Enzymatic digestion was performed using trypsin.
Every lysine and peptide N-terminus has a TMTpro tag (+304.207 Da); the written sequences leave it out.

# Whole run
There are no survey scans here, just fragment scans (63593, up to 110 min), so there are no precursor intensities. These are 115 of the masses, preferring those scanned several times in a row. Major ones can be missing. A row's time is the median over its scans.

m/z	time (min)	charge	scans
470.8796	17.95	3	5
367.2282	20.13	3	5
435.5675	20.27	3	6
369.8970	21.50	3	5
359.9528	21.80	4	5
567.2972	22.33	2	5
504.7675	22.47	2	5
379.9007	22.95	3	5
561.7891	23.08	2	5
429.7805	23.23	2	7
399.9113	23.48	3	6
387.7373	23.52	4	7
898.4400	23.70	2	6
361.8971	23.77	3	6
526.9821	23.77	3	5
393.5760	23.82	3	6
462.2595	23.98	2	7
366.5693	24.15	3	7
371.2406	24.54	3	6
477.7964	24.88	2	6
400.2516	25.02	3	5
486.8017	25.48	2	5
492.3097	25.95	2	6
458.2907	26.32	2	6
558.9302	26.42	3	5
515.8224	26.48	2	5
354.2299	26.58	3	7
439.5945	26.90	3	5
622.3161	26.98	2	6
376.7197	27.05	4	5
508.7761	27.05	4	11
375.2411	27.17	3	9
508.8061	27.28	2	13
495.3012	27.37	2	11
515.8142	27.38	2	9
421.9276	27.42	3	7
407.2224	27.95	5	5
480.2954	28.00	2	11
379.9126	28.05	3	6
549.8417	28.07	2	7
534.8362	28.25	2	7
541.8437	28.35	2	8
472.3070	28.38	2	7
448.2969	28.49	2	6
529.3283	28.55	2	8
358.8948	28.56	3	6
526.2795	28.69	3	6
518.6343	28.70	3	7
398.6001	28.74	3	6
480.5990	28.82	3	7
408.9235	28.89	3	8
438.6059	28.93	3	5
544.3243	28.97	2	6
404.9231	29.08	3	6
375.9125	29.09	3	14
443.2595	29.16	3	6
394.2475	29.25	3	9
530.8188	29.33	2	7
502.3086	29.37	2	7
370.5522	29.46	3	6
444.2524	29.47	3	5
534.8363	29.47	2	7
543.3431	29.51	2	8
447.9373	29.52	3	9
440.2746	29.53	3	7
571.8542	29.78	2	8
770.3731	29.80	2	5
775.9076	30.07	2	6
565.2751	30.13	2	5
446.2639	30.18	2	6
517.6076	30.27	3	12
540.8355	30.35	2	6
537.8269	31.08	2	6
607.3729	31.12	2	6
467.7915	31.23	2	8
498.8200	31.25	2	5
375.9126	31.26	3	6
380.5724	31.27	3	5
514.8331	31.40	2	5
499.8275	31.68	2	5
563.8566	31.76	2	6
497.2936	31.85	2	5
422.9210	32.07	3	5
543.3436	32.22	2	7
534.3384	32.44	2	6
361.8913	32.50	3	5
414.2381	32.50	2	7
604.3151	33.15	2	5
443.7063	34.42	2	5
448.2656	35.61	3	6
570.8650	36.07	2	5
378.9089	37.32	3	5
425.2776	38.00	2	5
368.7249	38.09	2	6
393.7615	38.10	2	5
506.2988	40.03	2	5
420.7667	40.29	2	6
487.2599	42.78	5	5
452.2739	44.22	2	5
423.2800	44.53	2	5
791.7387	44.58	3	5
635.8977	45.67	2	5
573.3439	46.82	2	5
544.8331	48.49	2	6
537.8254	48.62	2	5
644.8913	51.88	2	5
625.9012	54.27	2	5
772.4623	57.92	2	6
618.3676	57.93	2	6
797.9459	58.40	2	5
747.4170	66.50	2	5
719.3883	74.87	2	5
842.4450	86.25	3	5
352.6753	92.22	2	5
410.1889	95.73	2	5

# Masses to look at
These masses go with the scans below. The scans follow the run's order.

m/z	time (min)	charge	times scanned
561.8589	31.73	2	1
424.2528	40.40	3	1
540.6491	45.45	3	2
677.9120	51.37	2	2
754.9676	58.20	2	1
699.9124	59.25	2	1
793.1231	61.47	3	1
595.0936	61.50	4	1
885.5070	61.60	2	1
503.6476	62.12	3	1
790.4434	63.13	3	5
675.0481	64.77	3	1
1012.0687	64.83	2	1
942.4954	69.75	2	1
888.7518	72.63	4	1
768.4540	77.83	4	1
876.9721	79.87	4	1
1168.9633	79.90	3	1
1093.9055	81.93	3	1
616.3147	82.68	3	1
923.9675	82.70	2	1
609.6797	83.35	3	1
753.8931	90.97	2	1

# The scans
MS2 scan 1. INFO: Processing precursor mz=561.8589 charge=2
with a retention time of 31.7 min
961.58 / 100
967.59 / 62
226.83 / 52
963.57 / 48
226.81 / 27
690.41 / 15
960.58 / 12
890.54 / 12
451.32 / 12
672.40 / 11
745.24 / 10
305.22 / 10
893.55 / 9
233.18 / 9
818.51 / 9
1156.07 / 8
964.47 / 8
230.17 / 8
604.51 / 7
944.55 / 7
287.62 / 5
Marked peaks: no assignments
Putative peptide: no reliable match

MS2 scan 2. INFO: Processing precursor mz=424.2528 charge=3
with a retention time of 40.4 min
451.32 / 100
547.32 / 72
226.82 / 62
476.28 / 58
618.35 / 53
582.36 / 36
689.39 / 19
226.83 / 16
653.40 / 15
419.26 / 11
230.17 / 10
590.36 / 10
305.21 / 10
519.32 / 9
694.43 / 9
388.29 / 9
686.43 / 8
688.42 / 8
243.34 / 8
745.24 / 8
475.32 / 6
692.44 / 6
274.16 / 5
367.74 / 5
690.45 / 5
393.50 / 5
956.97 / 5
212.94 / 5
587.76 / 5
Marked peaks:
451.32	y1 +K
582.36	y2 +M
653.40	y3 +A
419.26	b1 +N
476.28	b2 +G
547.32	b3 +A
618.35	b4 +A
689.39	b5 +A
519.32	a3
590.36	a4
305.21	cleaved tag
Putative peptide: NGAAAMK, secure, 99%

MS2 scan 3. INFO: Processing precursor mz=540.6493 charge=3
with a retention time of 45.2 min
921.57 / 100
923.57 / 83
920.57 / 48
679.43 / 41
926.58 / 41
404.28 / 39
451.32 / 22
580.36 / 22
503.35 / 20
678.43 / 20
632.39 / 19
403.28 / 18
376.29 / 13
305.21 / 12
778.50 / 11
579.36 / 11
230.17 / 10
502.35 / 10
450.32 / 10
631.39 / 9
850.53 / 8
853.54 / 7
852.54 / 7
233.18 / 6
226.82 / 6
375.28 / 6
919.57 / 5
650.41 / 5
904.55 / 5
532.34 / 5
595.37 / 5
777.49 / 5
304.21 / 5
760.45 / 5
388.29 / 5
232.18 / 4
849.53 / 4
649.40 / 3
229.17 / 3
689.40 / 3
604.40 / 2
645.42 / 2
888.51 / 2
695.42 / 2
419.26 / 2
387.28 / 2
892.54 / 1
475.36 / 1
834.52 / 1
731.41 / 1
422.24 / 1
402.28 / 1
Marked peaks:
451.32	y1 +K
595.37	y3 +SG
419.26	b1 +N
532.34	b2 +L
645.42	b3 +I
760.45	b4 +D
888.51	b5 +Q
422.24	y5-NH3²⁺
305.21	cleaved tag
Putative peptide: NLIDQHSGK, probable, 90%

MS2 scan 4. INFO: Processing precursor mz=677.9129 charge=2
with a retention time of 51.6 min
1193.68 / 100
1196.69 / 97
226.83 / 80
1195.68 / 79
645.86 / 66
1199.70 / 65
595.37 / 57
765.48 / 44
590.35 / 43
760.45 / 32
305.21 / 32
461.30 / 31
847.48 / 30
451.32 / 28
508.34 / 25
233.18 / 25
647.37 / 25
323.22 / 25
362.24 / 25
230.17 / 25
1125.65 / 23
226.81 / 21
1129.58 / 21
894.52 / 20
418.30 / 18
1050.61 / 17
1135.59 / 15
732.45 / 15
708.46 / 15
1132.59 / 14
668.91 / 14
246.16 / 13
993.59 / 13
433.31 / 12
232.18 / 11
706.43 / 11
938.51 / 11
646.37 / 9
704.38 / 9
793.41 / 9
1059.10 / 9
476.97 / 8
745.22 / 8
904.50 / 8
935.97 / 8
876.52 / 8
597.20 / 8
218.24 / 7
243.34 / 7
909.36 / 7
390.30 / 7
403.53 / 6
Marked peaks:
451.32	y1 +K
508.34	y2 +G
595.37	y3 +S
708.46	y4 +L
765.48	y5 +G
894.52	y6 +E
993.59	y7 +V
362.24	b1 +G
461.30	b2 +V
590.35	b3 +E
647.37	b4 +G
760.45	b5 +L
847.48	b6 +S
904.50	b7 +G
433.31	a2
732.45	a5
668.91	p-H2O²⁺
305.21	cleaved tag
Putative peptide: GVEGLSGK, secure, 99%

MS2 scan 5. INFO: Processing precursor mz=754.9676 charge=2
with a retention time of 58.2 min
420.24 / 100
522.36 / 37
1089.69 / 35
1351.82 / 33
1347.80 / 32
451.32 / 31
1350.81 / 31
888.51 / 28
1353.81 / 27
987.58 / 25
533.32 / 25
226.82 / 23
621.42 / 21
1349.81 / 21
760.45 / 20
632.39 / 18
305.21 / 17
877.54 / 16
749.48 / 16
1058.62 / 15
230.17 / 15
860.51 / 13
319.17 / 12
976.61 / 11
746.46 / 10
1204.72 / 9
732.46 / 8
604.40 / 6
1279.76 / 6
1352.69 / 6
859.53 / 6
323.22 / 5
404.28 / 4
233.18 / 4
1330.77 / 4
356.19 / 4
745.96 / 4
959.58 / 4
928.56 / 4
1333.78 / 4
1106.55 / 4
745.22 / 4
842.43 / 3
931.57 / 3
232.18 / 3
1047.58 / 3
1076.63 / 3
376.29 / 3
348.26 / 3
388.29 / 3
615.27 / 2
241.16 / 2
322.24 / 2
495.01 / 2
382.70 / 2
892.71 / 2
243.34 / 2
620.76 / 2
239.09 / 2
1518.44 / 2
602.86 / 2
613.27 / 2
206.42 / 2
Marked peaks:
451.32	y1 +K
522.36	y2 +A
621.42	y3 +V
749.48	y4 +Q
877.54	y5 +Q
976.61	y6 +V
1089.69	y7 +L
420.24	b1 +N(+0.98)
533.32	b2 +L
632.39	b3 +V
760.45	b4 +Q
888.51	b5 +Q
987.58	b6 +V
1058.62	b7 +A
732.46	y4-NH3
860.51	y5-NH3
959.58	y6-NH3
604.40	a3
745.96	p-H2O²⁺
746.46	p-NH3²⁺
356.19	int. VQQ
305.21	cleaved tag
Putative peptide: N(+0.98)LVQQVAK, secure, 99%

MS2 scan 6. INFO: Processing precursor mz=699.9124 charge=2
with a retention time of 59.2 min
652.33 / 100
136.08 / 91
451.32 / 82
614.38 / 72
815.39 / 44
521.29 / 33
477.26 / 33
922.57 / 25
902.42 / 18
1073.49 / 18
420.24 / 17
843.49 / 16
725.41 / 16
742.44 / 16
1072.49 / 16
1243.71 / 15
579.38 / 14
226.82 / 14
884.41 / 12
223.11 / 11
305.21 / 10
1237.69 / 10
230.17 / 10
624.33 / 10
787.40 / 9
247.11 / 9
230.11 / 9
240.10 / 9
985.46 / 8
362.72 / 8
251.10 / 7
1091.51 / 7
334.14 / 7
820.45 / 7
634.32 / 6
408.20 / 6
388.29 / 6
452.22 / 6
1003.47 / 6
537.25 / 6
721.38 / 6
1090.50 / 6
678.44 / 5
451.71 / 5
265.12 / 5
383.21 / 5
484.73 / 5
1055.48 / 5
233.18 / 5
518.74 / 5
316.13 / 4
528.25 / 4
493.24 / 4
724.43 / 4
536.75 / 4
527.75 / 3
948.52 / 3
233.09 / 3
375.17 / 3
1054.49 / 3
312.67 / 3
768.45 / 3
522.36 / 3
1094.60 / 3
Marked peaks:
451.32	y1 +K
522.36	y2 +A
579.38	y3 +G
678.44	y4 +V
922.57	y6 +PF
477.26	b2 +GD
721.38	b4 +PF
820.45	b5 +V
948.52	b7 +GA
305.21	cleaved tag
Putative peptide: GDPFVGAK, probable, 95%
Likely co-fragmented peptide: DTMYSTSYTQYK (3+, m/z 699.35): b2 521.29, y2 614.38, b3 652.33, y3 742.44, b4 815.39, y4 843.49, b5 902.42, b6 1003.47, b7 1090.50

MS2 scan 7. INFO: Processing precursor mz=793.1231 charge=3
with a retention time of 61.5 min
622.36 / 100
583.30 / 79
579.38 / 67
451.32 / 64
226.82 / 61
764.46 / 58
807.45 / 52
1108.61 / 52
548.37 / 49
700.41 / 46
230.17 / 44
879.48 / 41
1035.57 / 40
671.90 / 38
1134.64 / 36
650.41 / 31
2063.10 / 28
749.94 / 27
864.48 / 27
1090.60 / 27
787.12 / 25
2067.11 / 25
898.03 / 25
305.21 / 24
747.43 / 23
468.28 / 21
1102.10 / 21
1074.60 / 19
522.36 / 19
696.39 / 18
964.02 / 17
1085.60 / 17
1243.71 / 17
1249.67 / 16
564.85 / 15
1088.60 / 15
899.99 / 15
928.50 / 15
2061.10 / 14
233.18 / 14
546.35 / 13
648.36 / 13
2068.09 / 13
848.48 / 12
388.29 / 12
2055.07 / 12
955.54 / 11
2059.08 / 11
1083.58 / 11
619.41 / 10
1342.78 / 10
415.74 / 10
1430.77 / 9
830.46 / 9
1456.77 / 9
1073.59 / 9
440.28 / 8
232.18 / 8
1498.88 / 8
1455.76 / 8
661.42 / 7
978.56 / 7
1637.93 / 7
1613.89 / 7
Marked peaks:
451.32	y1 +K
522.36	y2 +A
579.38	y3 +G
650.41	y4 +A
764.46	y5 +N
879.48	y6 +D
978.56	y7 +V
1035.57	y8 +G
1134.64	y9 +V
1249.67	y10 +D
898.03	y12²⁺ +IK
955.54	y13²⁺ +D
468.28	b1 +Y
583.30	b2 +D
696.39	b3 +I
564.85	b4²⁺ +K
1243.71	b5 +D
622.36	b5²⁺
1342.78	b6 +V
671.90	b6²⁺
700.41	b7²⁺ +G
1498.88	b8 +V
749.94	b8²⁺
1613.89	b9 +D
807.45	b9²⁺
864.48	b10²⁺ +N
899.99	b11²⁺ +A
928.50	b12²⁺ +G
964.02	b13²⁺ +A
747.43	y5-NH3
440.28	a1
787.12	p-H2O³⁺
661.42	int. DIK
305.21	cleaved tag
Putative peptide: YDIKDVGVDNAGAK, secure, 99%

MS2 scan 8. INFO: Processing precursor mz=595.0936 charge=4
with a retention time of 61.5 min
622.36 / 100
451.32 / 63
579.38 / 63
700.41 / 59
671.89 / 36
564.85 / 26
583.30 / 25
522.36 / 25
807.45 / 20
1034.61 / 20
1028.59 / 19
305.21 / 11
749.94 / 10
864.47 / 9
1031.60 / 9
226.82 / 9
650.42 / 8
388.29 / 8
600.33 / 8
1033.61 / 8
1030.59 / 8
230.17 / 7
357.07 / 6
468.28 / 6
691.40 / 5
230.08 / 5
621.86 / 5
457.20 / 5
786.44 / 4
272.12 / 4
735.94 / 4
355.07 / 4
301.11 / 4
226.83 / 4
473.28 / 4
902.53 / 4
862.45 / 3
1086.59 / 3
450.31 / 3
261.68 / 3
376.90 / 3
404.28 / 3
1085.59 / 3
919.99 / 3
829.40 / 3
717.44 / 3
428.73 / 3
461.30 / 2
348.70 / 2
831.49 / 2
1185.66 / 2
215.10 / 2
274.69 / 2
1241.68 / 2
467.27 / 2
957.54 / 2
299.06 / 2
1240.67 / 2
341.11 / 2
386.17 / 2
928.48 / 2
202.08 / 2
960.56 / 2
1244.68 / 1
Same neutral mass as scan 7, in a different charge state and at about the same time. Recurring here: scan 7's b7²⁺, b8²⁺, b9²⁺, b10²⁺, y1, y2, y3 and y4.
Marked peaks:
451.32	y1 +K
522.36	y2 +A
261.68	y2²⁺
579.38	y3 +G
650.42	y4 +A
468.28	b1 +Y
583.30	b2 +D
564.85	b4²⁺ +IK
622.36	b5²⁺ +D
671.89	b6²⁺ +V
700.41	b7²⁺ +G
749.94	b8²⁺ +V
807.45	b9²⁺ +D
864.47	b10²⁺ +N
862.45	y6-NH3
691.40	b7-H2O²⁺
919.99	b12-NH3²⁺
202.08	int. DN-CO
215.10	int. DV
230.08	int. DN
272.12	int. DVG
301.11	int. DNA
386.17	int. GVDN
305.21	cleaved tag
Putative peptide: YDIKDVGVDNAGAK, secure, 99%

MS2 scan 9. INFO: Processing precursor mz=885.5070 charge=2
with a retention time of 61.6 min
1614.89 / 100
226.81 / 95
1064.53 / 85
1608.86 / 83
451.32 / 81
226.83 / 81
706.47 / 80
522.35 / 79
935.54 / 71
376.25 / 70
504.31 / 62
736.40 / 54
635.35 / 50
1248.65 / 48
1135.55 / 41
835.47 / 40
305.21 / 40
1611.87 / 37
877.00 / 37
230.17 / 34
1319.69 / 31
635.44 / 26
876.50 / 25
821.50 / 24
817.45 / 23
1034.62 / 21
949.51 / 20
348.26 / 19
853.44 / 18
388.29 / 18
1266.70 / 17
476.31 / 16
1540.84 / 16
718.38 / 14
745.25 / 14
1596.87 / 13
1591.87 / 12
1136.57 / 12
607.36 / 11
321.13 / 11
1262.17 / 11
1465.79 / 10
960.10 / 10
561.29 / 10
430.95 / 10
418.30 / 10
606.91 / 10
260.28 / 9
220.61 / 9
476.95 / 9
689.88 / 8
Marked peaks:
451.32	y1 +K
522.35	y2 +A
635.44	y3 +L
706.47	y4 +A
821.50	y5 +D
935.54	y6 +N
1034.62	y7 +V
1266.70	y9 +MT
376.25	b1 +A
504.31	b2 +Q
635.35	b3 +M
736.40	b4 +T
835.47	b5 +V
949.51	b6 +N
1064.53	b7 +D
1248.65	b9 +AL
1319.69	b10 +A
718.38	b4-H2O
817.45	b5-H2O
348.26	a1
476.31	a2
607.36	a3
876.50	p-H2O²⁺
877.00	p-NH3²⁺
305.21	cleaved tag
Putative peptide: AQMTVNDALAK, secure, 99%

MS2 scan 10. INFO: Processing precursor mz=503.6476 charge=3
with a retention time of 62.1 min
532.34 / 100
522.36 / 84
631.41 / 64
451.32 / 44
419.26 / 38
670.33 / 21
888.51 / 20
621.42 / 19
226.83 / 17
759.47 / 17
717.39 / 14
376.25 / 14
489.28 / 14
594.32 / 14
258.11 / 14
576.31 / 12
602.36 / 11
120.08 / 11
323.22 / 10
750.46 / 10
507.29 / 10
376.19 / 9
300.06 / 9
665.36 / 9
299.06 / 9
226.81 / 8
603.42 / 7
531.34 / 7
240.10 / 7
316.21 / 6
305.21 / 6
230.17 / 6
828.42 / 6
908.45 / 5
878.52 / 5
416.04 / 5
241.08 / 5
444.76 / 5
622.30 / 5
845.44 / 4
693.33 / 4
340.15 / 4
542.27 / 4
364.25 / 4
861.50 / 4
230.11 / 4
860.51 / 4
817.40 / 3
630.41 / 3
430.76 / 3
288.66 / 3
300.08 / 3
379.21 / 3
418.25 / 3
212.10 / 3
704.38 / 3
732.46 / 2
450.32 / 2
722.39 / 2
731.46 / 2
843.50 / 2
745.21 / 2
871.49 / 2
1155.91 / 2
Same neutral mass as scan 5, at another charge, but 4 min later. A modification may sit on another residue here, which would move the fragments between the two sites. Recurring here: scan 5's b5, y1, y2 and y3.
Marked peaks:
451.32	y1 +K
522.36	y2 +A
621.42	y3 +V
750.46	y4 +Q(+0.98)
878.52	y5 +Q
419.26	b1 +N
532.34	b2 +L
631.41	b3 +V
759.47	b4 +Q
888.51	b5 +Q(+0.98)
732.46	y4-H2O
861.50	y5-NH3
871.49	b5-NH3
603.42	a3
860.51	a5
230.11	int. QQ(+0.98)-CO
258.11	int. QQ(+0.98)
305.21	cleaved tag
Putative peptide: NLVQQ(+0.98)VAK, secure, 99%

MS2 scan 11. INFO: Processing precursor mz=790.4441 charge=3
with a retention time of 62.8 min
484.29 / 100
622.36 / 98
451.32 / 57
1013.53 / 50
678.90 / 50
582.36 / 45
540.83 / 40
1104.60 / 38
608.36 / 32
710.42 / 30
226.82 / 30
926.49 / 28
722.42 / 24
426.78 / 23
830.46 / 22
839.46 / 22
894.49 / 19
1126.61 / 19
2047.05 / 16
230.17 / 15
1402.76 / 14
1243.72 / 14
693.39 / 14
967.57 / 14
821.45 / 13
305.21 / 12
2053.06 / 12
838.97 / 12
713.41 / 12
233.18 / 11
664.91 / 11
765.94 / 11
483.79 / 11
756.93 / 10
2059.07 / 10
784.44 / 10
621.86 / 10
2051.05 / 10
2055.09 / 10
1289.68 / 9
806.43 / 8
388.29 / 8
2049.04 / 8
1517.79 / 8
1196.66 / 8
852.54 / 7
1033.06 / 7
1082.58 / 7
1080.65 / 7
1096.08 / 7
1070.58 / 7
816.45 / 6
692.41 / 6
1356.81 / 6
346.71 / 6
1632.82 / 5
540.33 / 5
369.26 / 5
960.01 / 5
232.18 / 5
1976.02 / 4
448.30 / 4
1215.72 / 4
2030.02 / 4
Marked peaks:
451.32	y1 +K
582.36	y2 +M
710.42	y3 +Q
839.46	y4 +E
926.49	y5 +S
1013.53	y6 +S
1126.61	y7 +L
1289.68	y8 +Y
1402.76	y9 +L
1517.79	y10 +D
1632.82	y11 +D
369.26	b1²⁺ +K
852.54	b2 +D
426.78	b2²⁺
967.57	b3 +D
484.29	b3²⁺
1080.65	b4 +L
540.83	b4²⁺
1243.72	b5 +Y
622.36	b5²⁺
1356.81	b6 +L
678.90	b6²⁺
722.42	b7²⁺ +S
765.94	b8²⁺ +S
830.46	b9²⁺ +E
894.49	b10²⁺ +Q
960.01	b11²⁺ +M
692.41	y3-H2O
693.39	y3-NH3
821.45	y4-H2O
713.41	b7-H2O²⁺
756.93	b8-H2O²⁺
1215.72	a5
784.44	p-H2O³⁺
305.21	cleaved tag
Putative peptide: KDDLYLSSEQMK, secure, 99%

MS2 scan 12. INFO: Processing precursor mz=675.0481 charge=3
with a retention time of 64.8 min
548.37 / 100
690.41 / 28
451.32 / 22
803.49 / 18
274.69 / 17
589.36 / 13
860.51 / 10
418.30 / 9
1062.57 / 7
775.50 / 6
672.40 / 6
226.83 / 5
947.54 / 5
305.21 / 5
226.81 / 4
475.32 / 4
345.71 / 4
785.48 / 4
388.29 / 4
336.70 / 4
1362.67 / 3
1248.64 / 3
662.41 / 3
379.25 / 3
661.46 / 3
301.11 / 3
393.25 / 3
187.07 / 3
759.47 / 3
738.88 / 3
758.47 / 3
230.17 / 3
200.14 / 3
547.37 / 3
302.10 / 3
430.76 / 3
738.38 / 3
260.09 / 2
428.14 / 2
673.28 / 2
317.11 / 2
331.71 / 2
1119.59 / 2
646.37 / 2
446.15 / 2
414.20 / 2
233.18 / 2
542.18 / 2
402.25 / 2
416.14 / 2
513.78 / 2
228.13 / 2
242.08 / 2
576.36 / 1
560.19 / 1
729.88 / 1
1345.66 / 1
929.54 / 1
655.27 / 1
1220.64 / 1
Marked peaks:
451.32	y1 +K
548.37	y2 +P
274.69	y2²⁺
661.46	y3 +L
775.50	y4 +N
1220.64	y9
418.30	b1 +L
475.32	b2 +G
589.36	b3 +N
690.41	b4 +T
803.49	b5 +L
860.51	b6 +G
947.54	b7 +S
1062.57	b8 +D
1119.59	b9 +G
1248.64	b10 +E
1362.67	b11 +N
758.47	y4-NH3
672.40	b4-H2O
785.48	b5-H2O
929.54	b7-H2O
1345.66	b11-NH3
187.07	int. GE
200.14	int. NL-CO
228.13	int. NL
242.08	int. GSD-H2O
260.09	int. GSD
301.11	int. GEN
302.10	int. DGE
317.11	int. GSDG
414.20	int. GENL
416.14	int. DGEN
305.21	cleaved tag
Putative peptide: LGNTLGSDGENLPK, secure, 99%

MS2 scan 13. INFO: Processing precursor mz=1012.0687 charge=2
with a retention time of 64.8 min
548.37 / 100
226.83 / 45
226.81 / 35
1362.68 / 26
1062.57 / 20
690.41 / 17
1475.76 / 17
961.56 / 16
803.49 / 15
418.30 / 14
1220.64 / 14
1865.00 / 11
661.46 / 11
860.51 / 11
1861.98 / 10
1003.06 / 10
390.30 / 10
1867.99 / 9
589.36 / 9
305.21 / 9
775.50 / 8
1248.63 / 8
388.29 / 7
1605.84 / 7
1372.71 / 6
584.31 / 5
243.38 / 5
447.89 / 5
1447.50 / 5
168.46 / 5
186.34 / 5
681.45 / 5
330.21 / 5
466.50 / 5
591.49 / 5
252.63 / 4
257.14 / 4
Same neutral mass as scan 12, at another charge and at about the same time. Recurring here: that scan's b6, b8, b10, b11, y2, y3, y4 and y9.
Marked peaks:
548.37	y2 +PK
661.46	y3 +L
775.50	y4 +N
961.56	y6 +GE
1220.64	y9 +GSD
1605.84	y13
418.30	b1 +L
589.36	b3 +GN
690.41	b4 +T
803.49	b5 +L
860.51	b6 +G
1062.57	b8 +SD
1248.63	b10 +GE
1362.68	b11 +N
1475.76	b12 +L
390.30	a1
1003.06	p-H2O²⁺
305.21	cleaved tag
Putative peptide: LGNTLGSDGENLPK, secure, 99%

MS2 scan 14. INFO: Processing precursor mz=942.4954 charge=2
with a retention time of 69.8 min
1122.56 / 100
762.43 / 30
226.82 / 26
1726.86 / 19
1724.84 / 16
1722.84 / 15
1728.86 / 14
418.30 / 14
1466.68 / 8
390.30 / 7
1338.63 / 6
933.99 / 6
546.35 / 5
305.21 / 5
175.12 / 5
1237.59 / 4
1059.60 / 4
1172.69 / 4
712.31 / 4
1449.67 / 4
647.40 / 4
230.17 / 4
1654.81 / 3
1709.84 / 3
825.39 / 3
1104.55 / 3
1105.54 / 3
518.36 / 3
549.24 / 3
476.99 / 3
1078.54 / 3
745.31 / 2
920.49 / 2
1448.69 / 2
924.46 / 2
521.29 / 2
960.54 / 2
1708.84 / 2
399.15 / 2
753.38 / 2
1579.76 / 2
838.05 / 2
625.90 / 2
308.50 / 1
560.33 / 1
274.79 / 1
Marked peaks:
175.12	y1 +R
549.24	y5
712.31	y6 +Y
825.39	y7 +I
924.46	y8 +V
1122.56	y10 +PT
1237.59	y11 +D
1338.63	y12 +T
1466.68	y13 +Q
418.30	b1 +L
546.35	b2 +Q
647.40	b3 +T
762.43	b4 +D
960.54	b6 +PT
1059.60	b7 +V
1172.69	b8 +I
1104.55	y10-H2O
1105.54	y10-NH3
1448.69	y13-H2O
1449.67	y13-NH3
390.30	a1
518.36	a2
933.99	p-NH3²⁺
305.21	cleaved tag
Putative peptide: LQTDPTVIYGMGER, secure, 99%

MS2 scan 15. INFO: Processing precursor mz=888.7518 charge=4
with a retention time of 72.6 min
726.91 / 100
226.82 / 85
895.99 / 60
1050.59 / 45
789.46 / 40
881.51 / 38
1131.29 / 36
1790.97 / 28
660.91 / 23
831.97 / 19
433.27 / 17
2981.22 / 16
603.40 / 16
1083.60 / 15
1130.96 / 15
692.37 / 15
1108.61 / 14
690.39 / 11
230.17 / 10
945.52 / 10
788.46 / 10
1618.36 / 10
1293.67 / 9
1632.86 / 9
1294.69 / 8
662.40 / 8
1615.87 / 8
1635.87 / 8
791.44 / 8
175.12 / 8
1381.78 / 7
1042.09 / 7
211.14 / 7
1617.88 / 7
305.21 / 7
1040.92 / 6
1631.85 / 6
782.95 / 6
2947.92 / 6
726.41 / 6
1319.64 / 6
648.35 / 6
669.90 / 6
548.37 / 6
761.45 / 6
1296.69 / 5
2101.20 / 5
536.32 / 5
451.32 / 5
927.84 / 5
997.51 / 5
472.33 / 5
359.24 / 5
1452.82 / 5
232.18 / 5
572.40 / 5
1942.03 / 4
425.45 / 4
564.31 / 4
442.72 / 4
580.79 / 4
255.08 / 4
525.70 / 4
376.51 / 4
Marked peaks:
175.12	y1 +R
359.24	y3 +AL
472.33	y4 +I
603.40	y8²⁺
660.91	y9²⁺ +D
782.95	y11²⁺ +EN(+0.98)
1790.97	y13 +PE
895.99	y13²⁺
945.52	y14²⁺ +V
1050.59	y16²⁺ +PL
433.27	b1 +Q
564.31	b2 +M
692.37	b3 +Q
791.44	b4 +V
1452.82	b8
726.91	b8²⁺
831.97	b10²⁺ +PL
881.51	b11²⁺ +V
1042.09	y16-NH3²⁺
536.32	a2
211.14	int. PL
305.21	cleaved tag
Putative peptide: QMQVGGKDPLVPEEN(+0.98)DKTTVIALR, secure, 98%

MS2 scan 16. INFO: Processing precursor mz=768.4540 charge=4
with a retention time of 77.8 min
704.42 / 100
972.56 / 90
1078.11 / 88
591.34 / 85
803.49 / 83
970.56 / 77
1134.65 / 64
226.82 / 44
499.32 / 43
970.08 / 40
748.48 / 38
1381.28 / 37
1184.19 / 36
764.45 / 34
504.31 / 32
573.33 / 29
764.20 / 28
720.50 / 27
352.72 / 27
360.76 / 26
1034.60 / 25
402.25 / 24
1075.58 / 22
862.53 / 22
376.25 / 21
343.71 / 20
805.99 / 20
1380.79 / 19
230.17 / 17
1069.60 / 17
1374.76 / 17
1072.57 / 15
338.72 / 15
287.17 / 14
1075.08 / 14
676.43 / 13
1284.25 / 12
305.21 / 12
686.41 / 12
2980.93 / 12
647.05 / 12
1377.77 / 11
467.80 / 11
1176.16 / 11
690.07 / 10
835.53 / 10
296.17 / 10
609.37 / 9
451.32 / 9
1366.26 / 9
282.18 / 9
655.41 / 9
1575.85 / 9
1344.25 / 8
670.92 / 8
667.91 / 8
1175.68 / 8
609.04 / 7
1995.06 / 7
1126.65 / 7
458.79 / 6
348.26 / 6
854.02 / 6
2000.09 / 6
Marked peaks:
720.50	y3 +KLR
360.76	y3²⁺
835.53	y4 +D
467.80	y5²⁺ +V
748.48	y7²⁺ +KE
499.32	y7³⁺
805.99	y8²⁺ +D
862.53	y9²⁺ +L
609.04	y10³⁺ +T
970.08	y11²⁺ +N
647.05	y11³⁺
1034.60	y12²⁺ +E
690.07	y12³⁺
1078.11	y13²⁺ +S
1134.65	y14²⁺ +I
1184.19	y15²⁺ +V
1284.25	y17²⁺ +SI
376.25	b1 +A
504.31	b2 +Q
591.34	b3 +S
704.42	b4 +I
803.49	b5 +V
1575.85	b12
1176.16	b16²⁺
854.02	y9-NH3²⁺
1069.60	y13-NH3²⁺
1175.68	y15-NH3²⁺
573.33	b3-H2O
686.41	b4-H2O
348.26	a1
676.43	a4
764.20	p-NH3⁴⁺
305.21	cleaved tag
609.37	y10³⁺+i
764.45	p-NH3⁴⁺+i
Putative peptide: AQSIVISENTLDKEVDKLR, secure, 99%

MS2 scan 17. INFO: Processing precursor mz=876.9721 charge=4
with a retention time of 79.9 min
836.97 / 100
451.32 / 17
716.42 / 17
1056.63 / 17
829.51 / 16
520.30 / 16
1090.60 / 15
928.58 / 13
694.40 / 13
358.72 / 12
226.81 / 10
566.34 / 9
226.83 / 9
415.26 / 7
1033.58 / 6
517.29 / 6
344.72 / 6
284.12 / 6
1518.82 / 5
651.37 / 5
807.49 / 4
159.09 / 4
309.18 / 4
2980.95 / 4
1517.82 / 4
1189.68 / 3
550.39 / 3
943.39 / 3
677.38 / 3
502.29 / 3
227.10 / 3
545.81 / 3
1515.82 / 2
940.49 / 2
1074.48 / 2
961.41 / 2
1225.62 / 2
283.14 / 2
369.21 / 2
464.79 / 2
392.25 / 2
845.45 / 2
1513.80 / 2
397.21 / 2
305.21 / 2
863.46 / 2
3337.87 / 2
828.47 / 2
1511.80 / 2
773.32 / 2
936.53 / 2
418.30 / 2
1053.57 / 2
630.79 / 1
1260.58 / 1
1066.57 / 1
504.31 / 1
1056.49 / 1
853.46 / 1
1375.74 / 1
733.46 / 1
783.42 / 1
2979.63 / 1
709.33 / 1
Marked peaks:
451.32	y1 +K
566.34	y2 +D
694.40	y3 +Q
807.49	y4 +I
936.53	y5 +E
1033.58	y6 +P
517.29	y6²⁺
1090.60	y7 +G
545.81	y7²⁺
1189.68	y8 +V
1375.74	y9 +W
392.25	b1 +S
520.30	b2 +Q
716.42	b4 +PV
829.51	b5 +L
928.58	b6 +V
1056.63	b7 +Q
677.38	y3-NH3
502.29	b2-H2O
227.10	int. PE
283.14	int. QPG
284.12	int. GPE
397.21	int. GPEI
159.09	imm(W)
305.21	cleaved tag
Putative peptide: SQPVLVQPGQTGAM(+15.99)NSTLWVGPEIQDK, secure, 99%

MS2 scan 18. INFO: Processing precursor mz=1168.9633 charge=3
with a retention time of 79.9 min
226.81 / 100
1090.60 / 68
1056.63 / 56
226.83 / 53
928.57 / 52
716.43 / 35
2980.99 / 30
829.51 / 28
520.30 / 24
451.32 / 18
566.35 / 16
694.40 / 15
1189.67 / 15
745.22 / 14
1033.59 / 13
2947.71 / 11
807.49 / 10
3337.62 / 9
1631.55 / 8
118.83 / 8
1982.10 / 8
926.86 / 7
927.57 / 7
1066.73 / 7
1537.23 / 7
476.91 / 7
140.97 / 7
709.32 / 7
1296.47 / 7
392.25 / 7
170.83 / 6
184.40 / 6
Same neutral mass as scan 17, in a different charge state and at about the same time. Shared peaks include scan 17's b7, y1, y2, y3, y4, y6, y7 and y8.
Marked peaks:
451.32	y1 +K
566.35	y2 +D
694.40	y3 +Q
807.49	y4 +I
1033.59	y6 +PE
1090.60	y7 +G
1189.67	y8 +V
392.25	b1 +S
520.30	b2 +Q
716.43	b4 +PV
829.51	b5 +L
928.57	b6 +V
1056.63	b7 +Q
Putative peptide: SQPVLVQPGQTGAM(+15.99)NSTLWVGPEIQDK, secure, 98%

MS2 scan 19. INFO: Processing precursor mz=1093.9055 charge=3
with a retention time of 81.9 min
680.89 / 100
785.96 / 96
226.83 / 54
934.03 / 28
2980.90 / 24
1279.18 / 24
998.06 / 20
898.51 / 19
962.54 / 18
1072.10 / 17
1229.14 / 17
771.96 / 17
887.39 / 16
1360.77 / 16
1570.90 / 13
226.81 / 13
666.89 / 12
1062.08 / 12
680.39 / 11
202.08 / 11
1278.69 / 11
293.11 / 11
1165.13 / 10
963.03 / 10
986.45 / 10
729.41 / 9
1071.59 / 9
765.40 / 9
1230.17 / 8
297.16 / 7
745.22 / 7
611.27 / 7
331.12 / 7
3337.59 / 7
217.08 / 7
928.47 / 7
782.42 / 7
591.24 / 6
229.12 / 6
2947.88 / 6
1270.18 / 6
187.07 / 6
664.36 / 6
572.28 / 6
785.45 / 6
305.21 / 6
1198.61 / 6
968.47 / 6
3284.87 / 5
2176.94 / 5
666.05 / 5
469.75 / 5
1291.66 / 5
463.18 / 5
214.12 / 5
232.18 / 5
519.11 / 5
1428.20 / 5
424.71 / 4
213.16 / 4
Marked peaks:
611.27	y5
664.36	b4
765.40	b5 +T
928.47	b6 +Y
1360.77	b7 +K
680.89	b7²⁺
729.41	b8²⁺ +P
1570.90	b9 +L
785.96	b9²⁺
898.51	b11²⁺ +PQ
934.03	b12²⁺ +A
962.54	b13²⁺ +G
998.06	b14²⁺ +A
1071.59	b15²⁺ +F
1229.14	b18²⁺ +GEE
1278.69	b19²⁺ +V
293.11	y2-H2O
1270.18	b19-NH3²⁺
187.07	int. GE
202.08	int. SN
213.16	int. VI
214.12	int. VN
217.08	int. SE
229.12	int. EV
297.16	int. PQA
331.12	int. NSE
572.28	int. PQAGAF
305.21	cleaved tag
1072.10	b15²⁺+i
1279.18	b19²⁺+i
Putative peptide: ASNSTYKPLPQAGAFGEEVIVNSEY, secure, 99%

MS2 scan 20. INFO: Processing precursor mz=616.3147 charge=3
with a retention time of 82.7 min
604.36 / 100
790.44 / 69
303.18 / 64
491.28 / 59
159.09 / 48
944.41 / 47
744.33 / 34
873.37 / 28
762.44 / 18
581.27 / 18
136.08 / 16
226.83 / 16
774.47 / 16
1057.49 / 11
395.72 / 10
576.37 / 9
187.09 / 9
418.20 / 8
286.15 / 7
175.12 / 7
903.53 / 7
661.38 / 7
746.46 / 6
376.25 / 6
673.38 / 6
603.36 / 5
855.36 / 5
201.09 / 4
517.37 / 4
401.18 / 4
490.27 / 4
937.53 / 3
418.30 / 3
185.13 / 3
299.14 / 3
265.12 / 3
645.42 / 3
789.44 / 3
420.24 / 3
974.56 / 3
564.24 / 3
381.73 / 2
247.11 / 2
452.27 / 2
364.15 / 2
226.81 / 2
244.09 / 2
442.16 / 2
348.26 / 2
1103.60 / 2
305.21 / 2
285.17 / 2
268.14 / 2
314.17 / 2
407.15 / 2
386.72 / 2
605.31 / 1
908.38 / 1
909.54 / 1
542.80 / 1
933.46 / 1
Marked peaks:
175.12	y1 +R
303.18	y2 +Q
418.20	y3 +D
581.27	y4 +Y
744.33	y5 +Y
873.37	y6 +E
944.41	y7 +A
1057.49	y8 +L
376.25	b1 +A
491.28	b2 +D
604.36	b3 +L
790.44	b4 +W
903.53	b5 +L
974.56	b6 +A
1103.60	b7 +E
285.17	y2-H2O
286.15	y2-NH3
401.18	y3-NH3
564.24	y4-NH3
855.36	y6-H2O
348.26	a1
576.37	a3
762.44	a4
185.13	int. LA
201.09	int. AE
244.09	int. DQ
314.17	int. LAE
364.15	int. AEY
407.15	int. YDQ
442.16	int. YYD
136.08	imm(Y)
159.09	imm(W)
305.21	cleaved tag
Putative peptide: ADLWLAEYYDQR, secure, 99%

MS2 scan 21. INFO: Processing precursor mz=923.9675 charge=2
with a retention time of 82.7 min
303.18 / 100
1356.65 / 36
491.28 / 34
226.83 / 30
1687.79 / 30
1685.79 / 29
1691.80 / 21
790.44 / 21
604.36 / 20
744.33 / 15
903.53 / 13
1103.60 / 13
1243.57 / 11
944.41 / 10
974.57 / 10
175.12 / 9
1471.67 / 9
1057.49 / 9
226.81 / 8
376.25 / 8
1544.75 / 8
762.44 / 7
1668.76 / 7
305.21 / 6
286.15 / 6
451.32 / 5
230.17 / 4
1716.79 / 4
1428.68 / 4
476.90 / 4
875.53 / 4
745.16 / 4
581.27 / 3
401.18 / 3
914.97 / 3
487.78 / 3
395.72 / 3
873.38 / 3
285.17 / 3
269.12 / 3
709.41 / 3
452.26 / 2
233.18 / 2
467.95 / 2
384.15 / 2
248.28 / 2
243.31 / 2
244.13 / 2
The same neutral mass as scan 20, in a different charge state and at about the same time. Shared peaks include scan 20's b7, y1, y2, y4, y5, y6, y7 and y8.
Marked peaks:
175.12	y1 +R
303.18	y2 +Q
581.27	y4 +YD
744.33	y5 +Y
873.38	y6 +E
944.41	y7 +A
1057.49	y8 +L
1243.57	y9 +W
1356.65	y10 +L
1471.67	y11 +D
376.25	b1 +A
491.28	b2 +D
604.36	b3 +L
790.44	b4 +W
903.53	b5 +L
974.57	b6 +A
1103.60	b7 +E
1544.75	b10 +YYD
285.17	y2-H2O
286.15	y2-NH3
401.18	y3-NH3
762.44	a4
875.53	a5
914.97	p-H2O²⁺
305.21	cleaved tag
Putative peptide: ADLWLAEYYDQR, secure, 99%

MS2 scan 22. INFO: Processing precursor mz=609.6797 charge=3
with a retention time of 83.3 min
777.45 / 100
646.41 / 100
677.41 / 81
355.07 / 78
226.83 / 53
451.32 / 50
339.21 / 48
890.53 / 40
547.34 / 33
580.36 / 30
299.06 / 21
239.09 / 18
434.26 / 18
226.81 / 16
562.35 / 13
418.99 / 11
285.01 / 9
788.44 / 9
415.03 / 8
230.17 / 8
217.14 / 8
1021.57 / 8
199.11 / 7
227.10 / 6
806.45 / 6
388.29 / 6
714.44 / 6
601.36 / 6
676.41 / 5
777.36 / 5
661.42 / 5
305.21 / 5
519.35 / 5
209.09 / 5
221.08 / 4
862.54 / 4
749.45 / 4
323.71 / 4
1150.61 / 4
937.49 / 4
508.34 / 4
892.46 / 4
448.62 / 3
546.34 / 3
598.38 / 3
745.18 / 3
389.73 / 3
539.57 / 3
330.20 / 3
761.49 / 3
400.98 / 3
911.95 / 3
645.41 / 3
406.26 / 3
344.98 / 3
Marked peaks:
451.32	y1 +K
580.36	y2 +E
677.41	y3 +P
339.21	y3²⁺
806.45	y4 +E
937.49	y5 +M
434.26	b1 +E
547.34	b2 +I
646.41	b3 +V
777.45	b4 +M
890.53	b5 +L
1021.57	b6 +M
1150.61	b7 +E
562.35	y2-H2O
330.20	y3-H2O²⁺
788.44	y4-H2O
406.26	a1
519.35	a2
749.45	a4
862.54	a5
199.11	int. EP-CO
209.09	int. EP-H2O
227.10	int. EP
305.21	cleaved tag
Putative peptide: EIVMLMEPEK, secure, 99%

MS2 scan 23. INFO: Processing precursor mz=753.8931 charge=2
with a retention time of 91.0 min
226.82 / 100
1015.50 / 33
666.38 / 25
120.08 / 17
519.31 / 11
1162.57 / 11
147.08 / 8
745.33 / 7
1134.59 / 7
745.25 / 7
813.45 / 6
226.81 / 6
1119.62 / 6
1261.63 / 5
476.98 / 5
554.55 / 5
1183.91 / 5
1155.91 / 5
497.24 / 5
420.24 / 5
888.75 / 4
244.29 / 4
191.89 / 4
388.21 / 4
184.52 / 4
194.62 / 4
Marked peaks:
147.08	y1 +Q
420.24	b1 +D
519.31	b2 +V
666.38	b3 +F
813.45	b4 +F
1015.50	b6 +SD
1162.57	b7 +F
1261.63	b8 +V
120.08	imm(F)
Putative peptide: DVFFSDFVVQ, secure, 99%

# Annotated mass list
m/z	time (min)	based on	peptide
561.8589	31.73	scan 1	not assigned
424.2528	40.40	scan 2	NGAAAMK
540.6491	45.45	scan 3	NLIDQHSGK
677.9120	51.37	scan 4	GVEGLSGK
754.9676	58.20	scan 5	N(+0.98)LVQQVAK
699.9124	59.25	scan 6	GDPFVGAK
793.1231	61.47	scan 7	YDIKDVGVDNAGAK
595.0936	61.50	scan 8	YDIKDVGVDNAGAK
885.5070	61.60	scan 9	AQMTVNDALAK
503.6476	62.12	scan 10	NLVQQ(+0.98)VAK
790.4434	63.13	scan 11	KDDLYLSSEQMK
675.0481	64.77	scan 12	LGNTLGSDGENLPK
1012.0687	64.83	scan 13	LGNTLGSDGENLPK
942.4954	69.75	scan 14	LQTDPTVIYGMGER
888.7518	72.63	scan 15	QMQVGGKDPLVPEEN(+0.98)DKTTVIALR
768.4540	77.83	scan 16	AQSIVISENTLDKEVDKLR
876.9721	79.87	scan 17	SQPVLVQPGQTGAM(+15.99)NSTLWVGPEIQDK
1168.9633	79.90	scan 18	SQPVLVQPGQTGAM(+15.99)NSTLWVGPEIQDK
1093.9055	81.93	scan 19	ASNSTYKPLPQAGAFGEEVIVNSEY
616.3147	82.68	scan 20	ADLWLAEYYDQR
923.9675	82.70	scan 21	ADLWLAEYYDQR
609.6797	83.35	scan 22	EIVMLMEPEK
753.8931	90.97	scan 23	DVFFSDFVVQ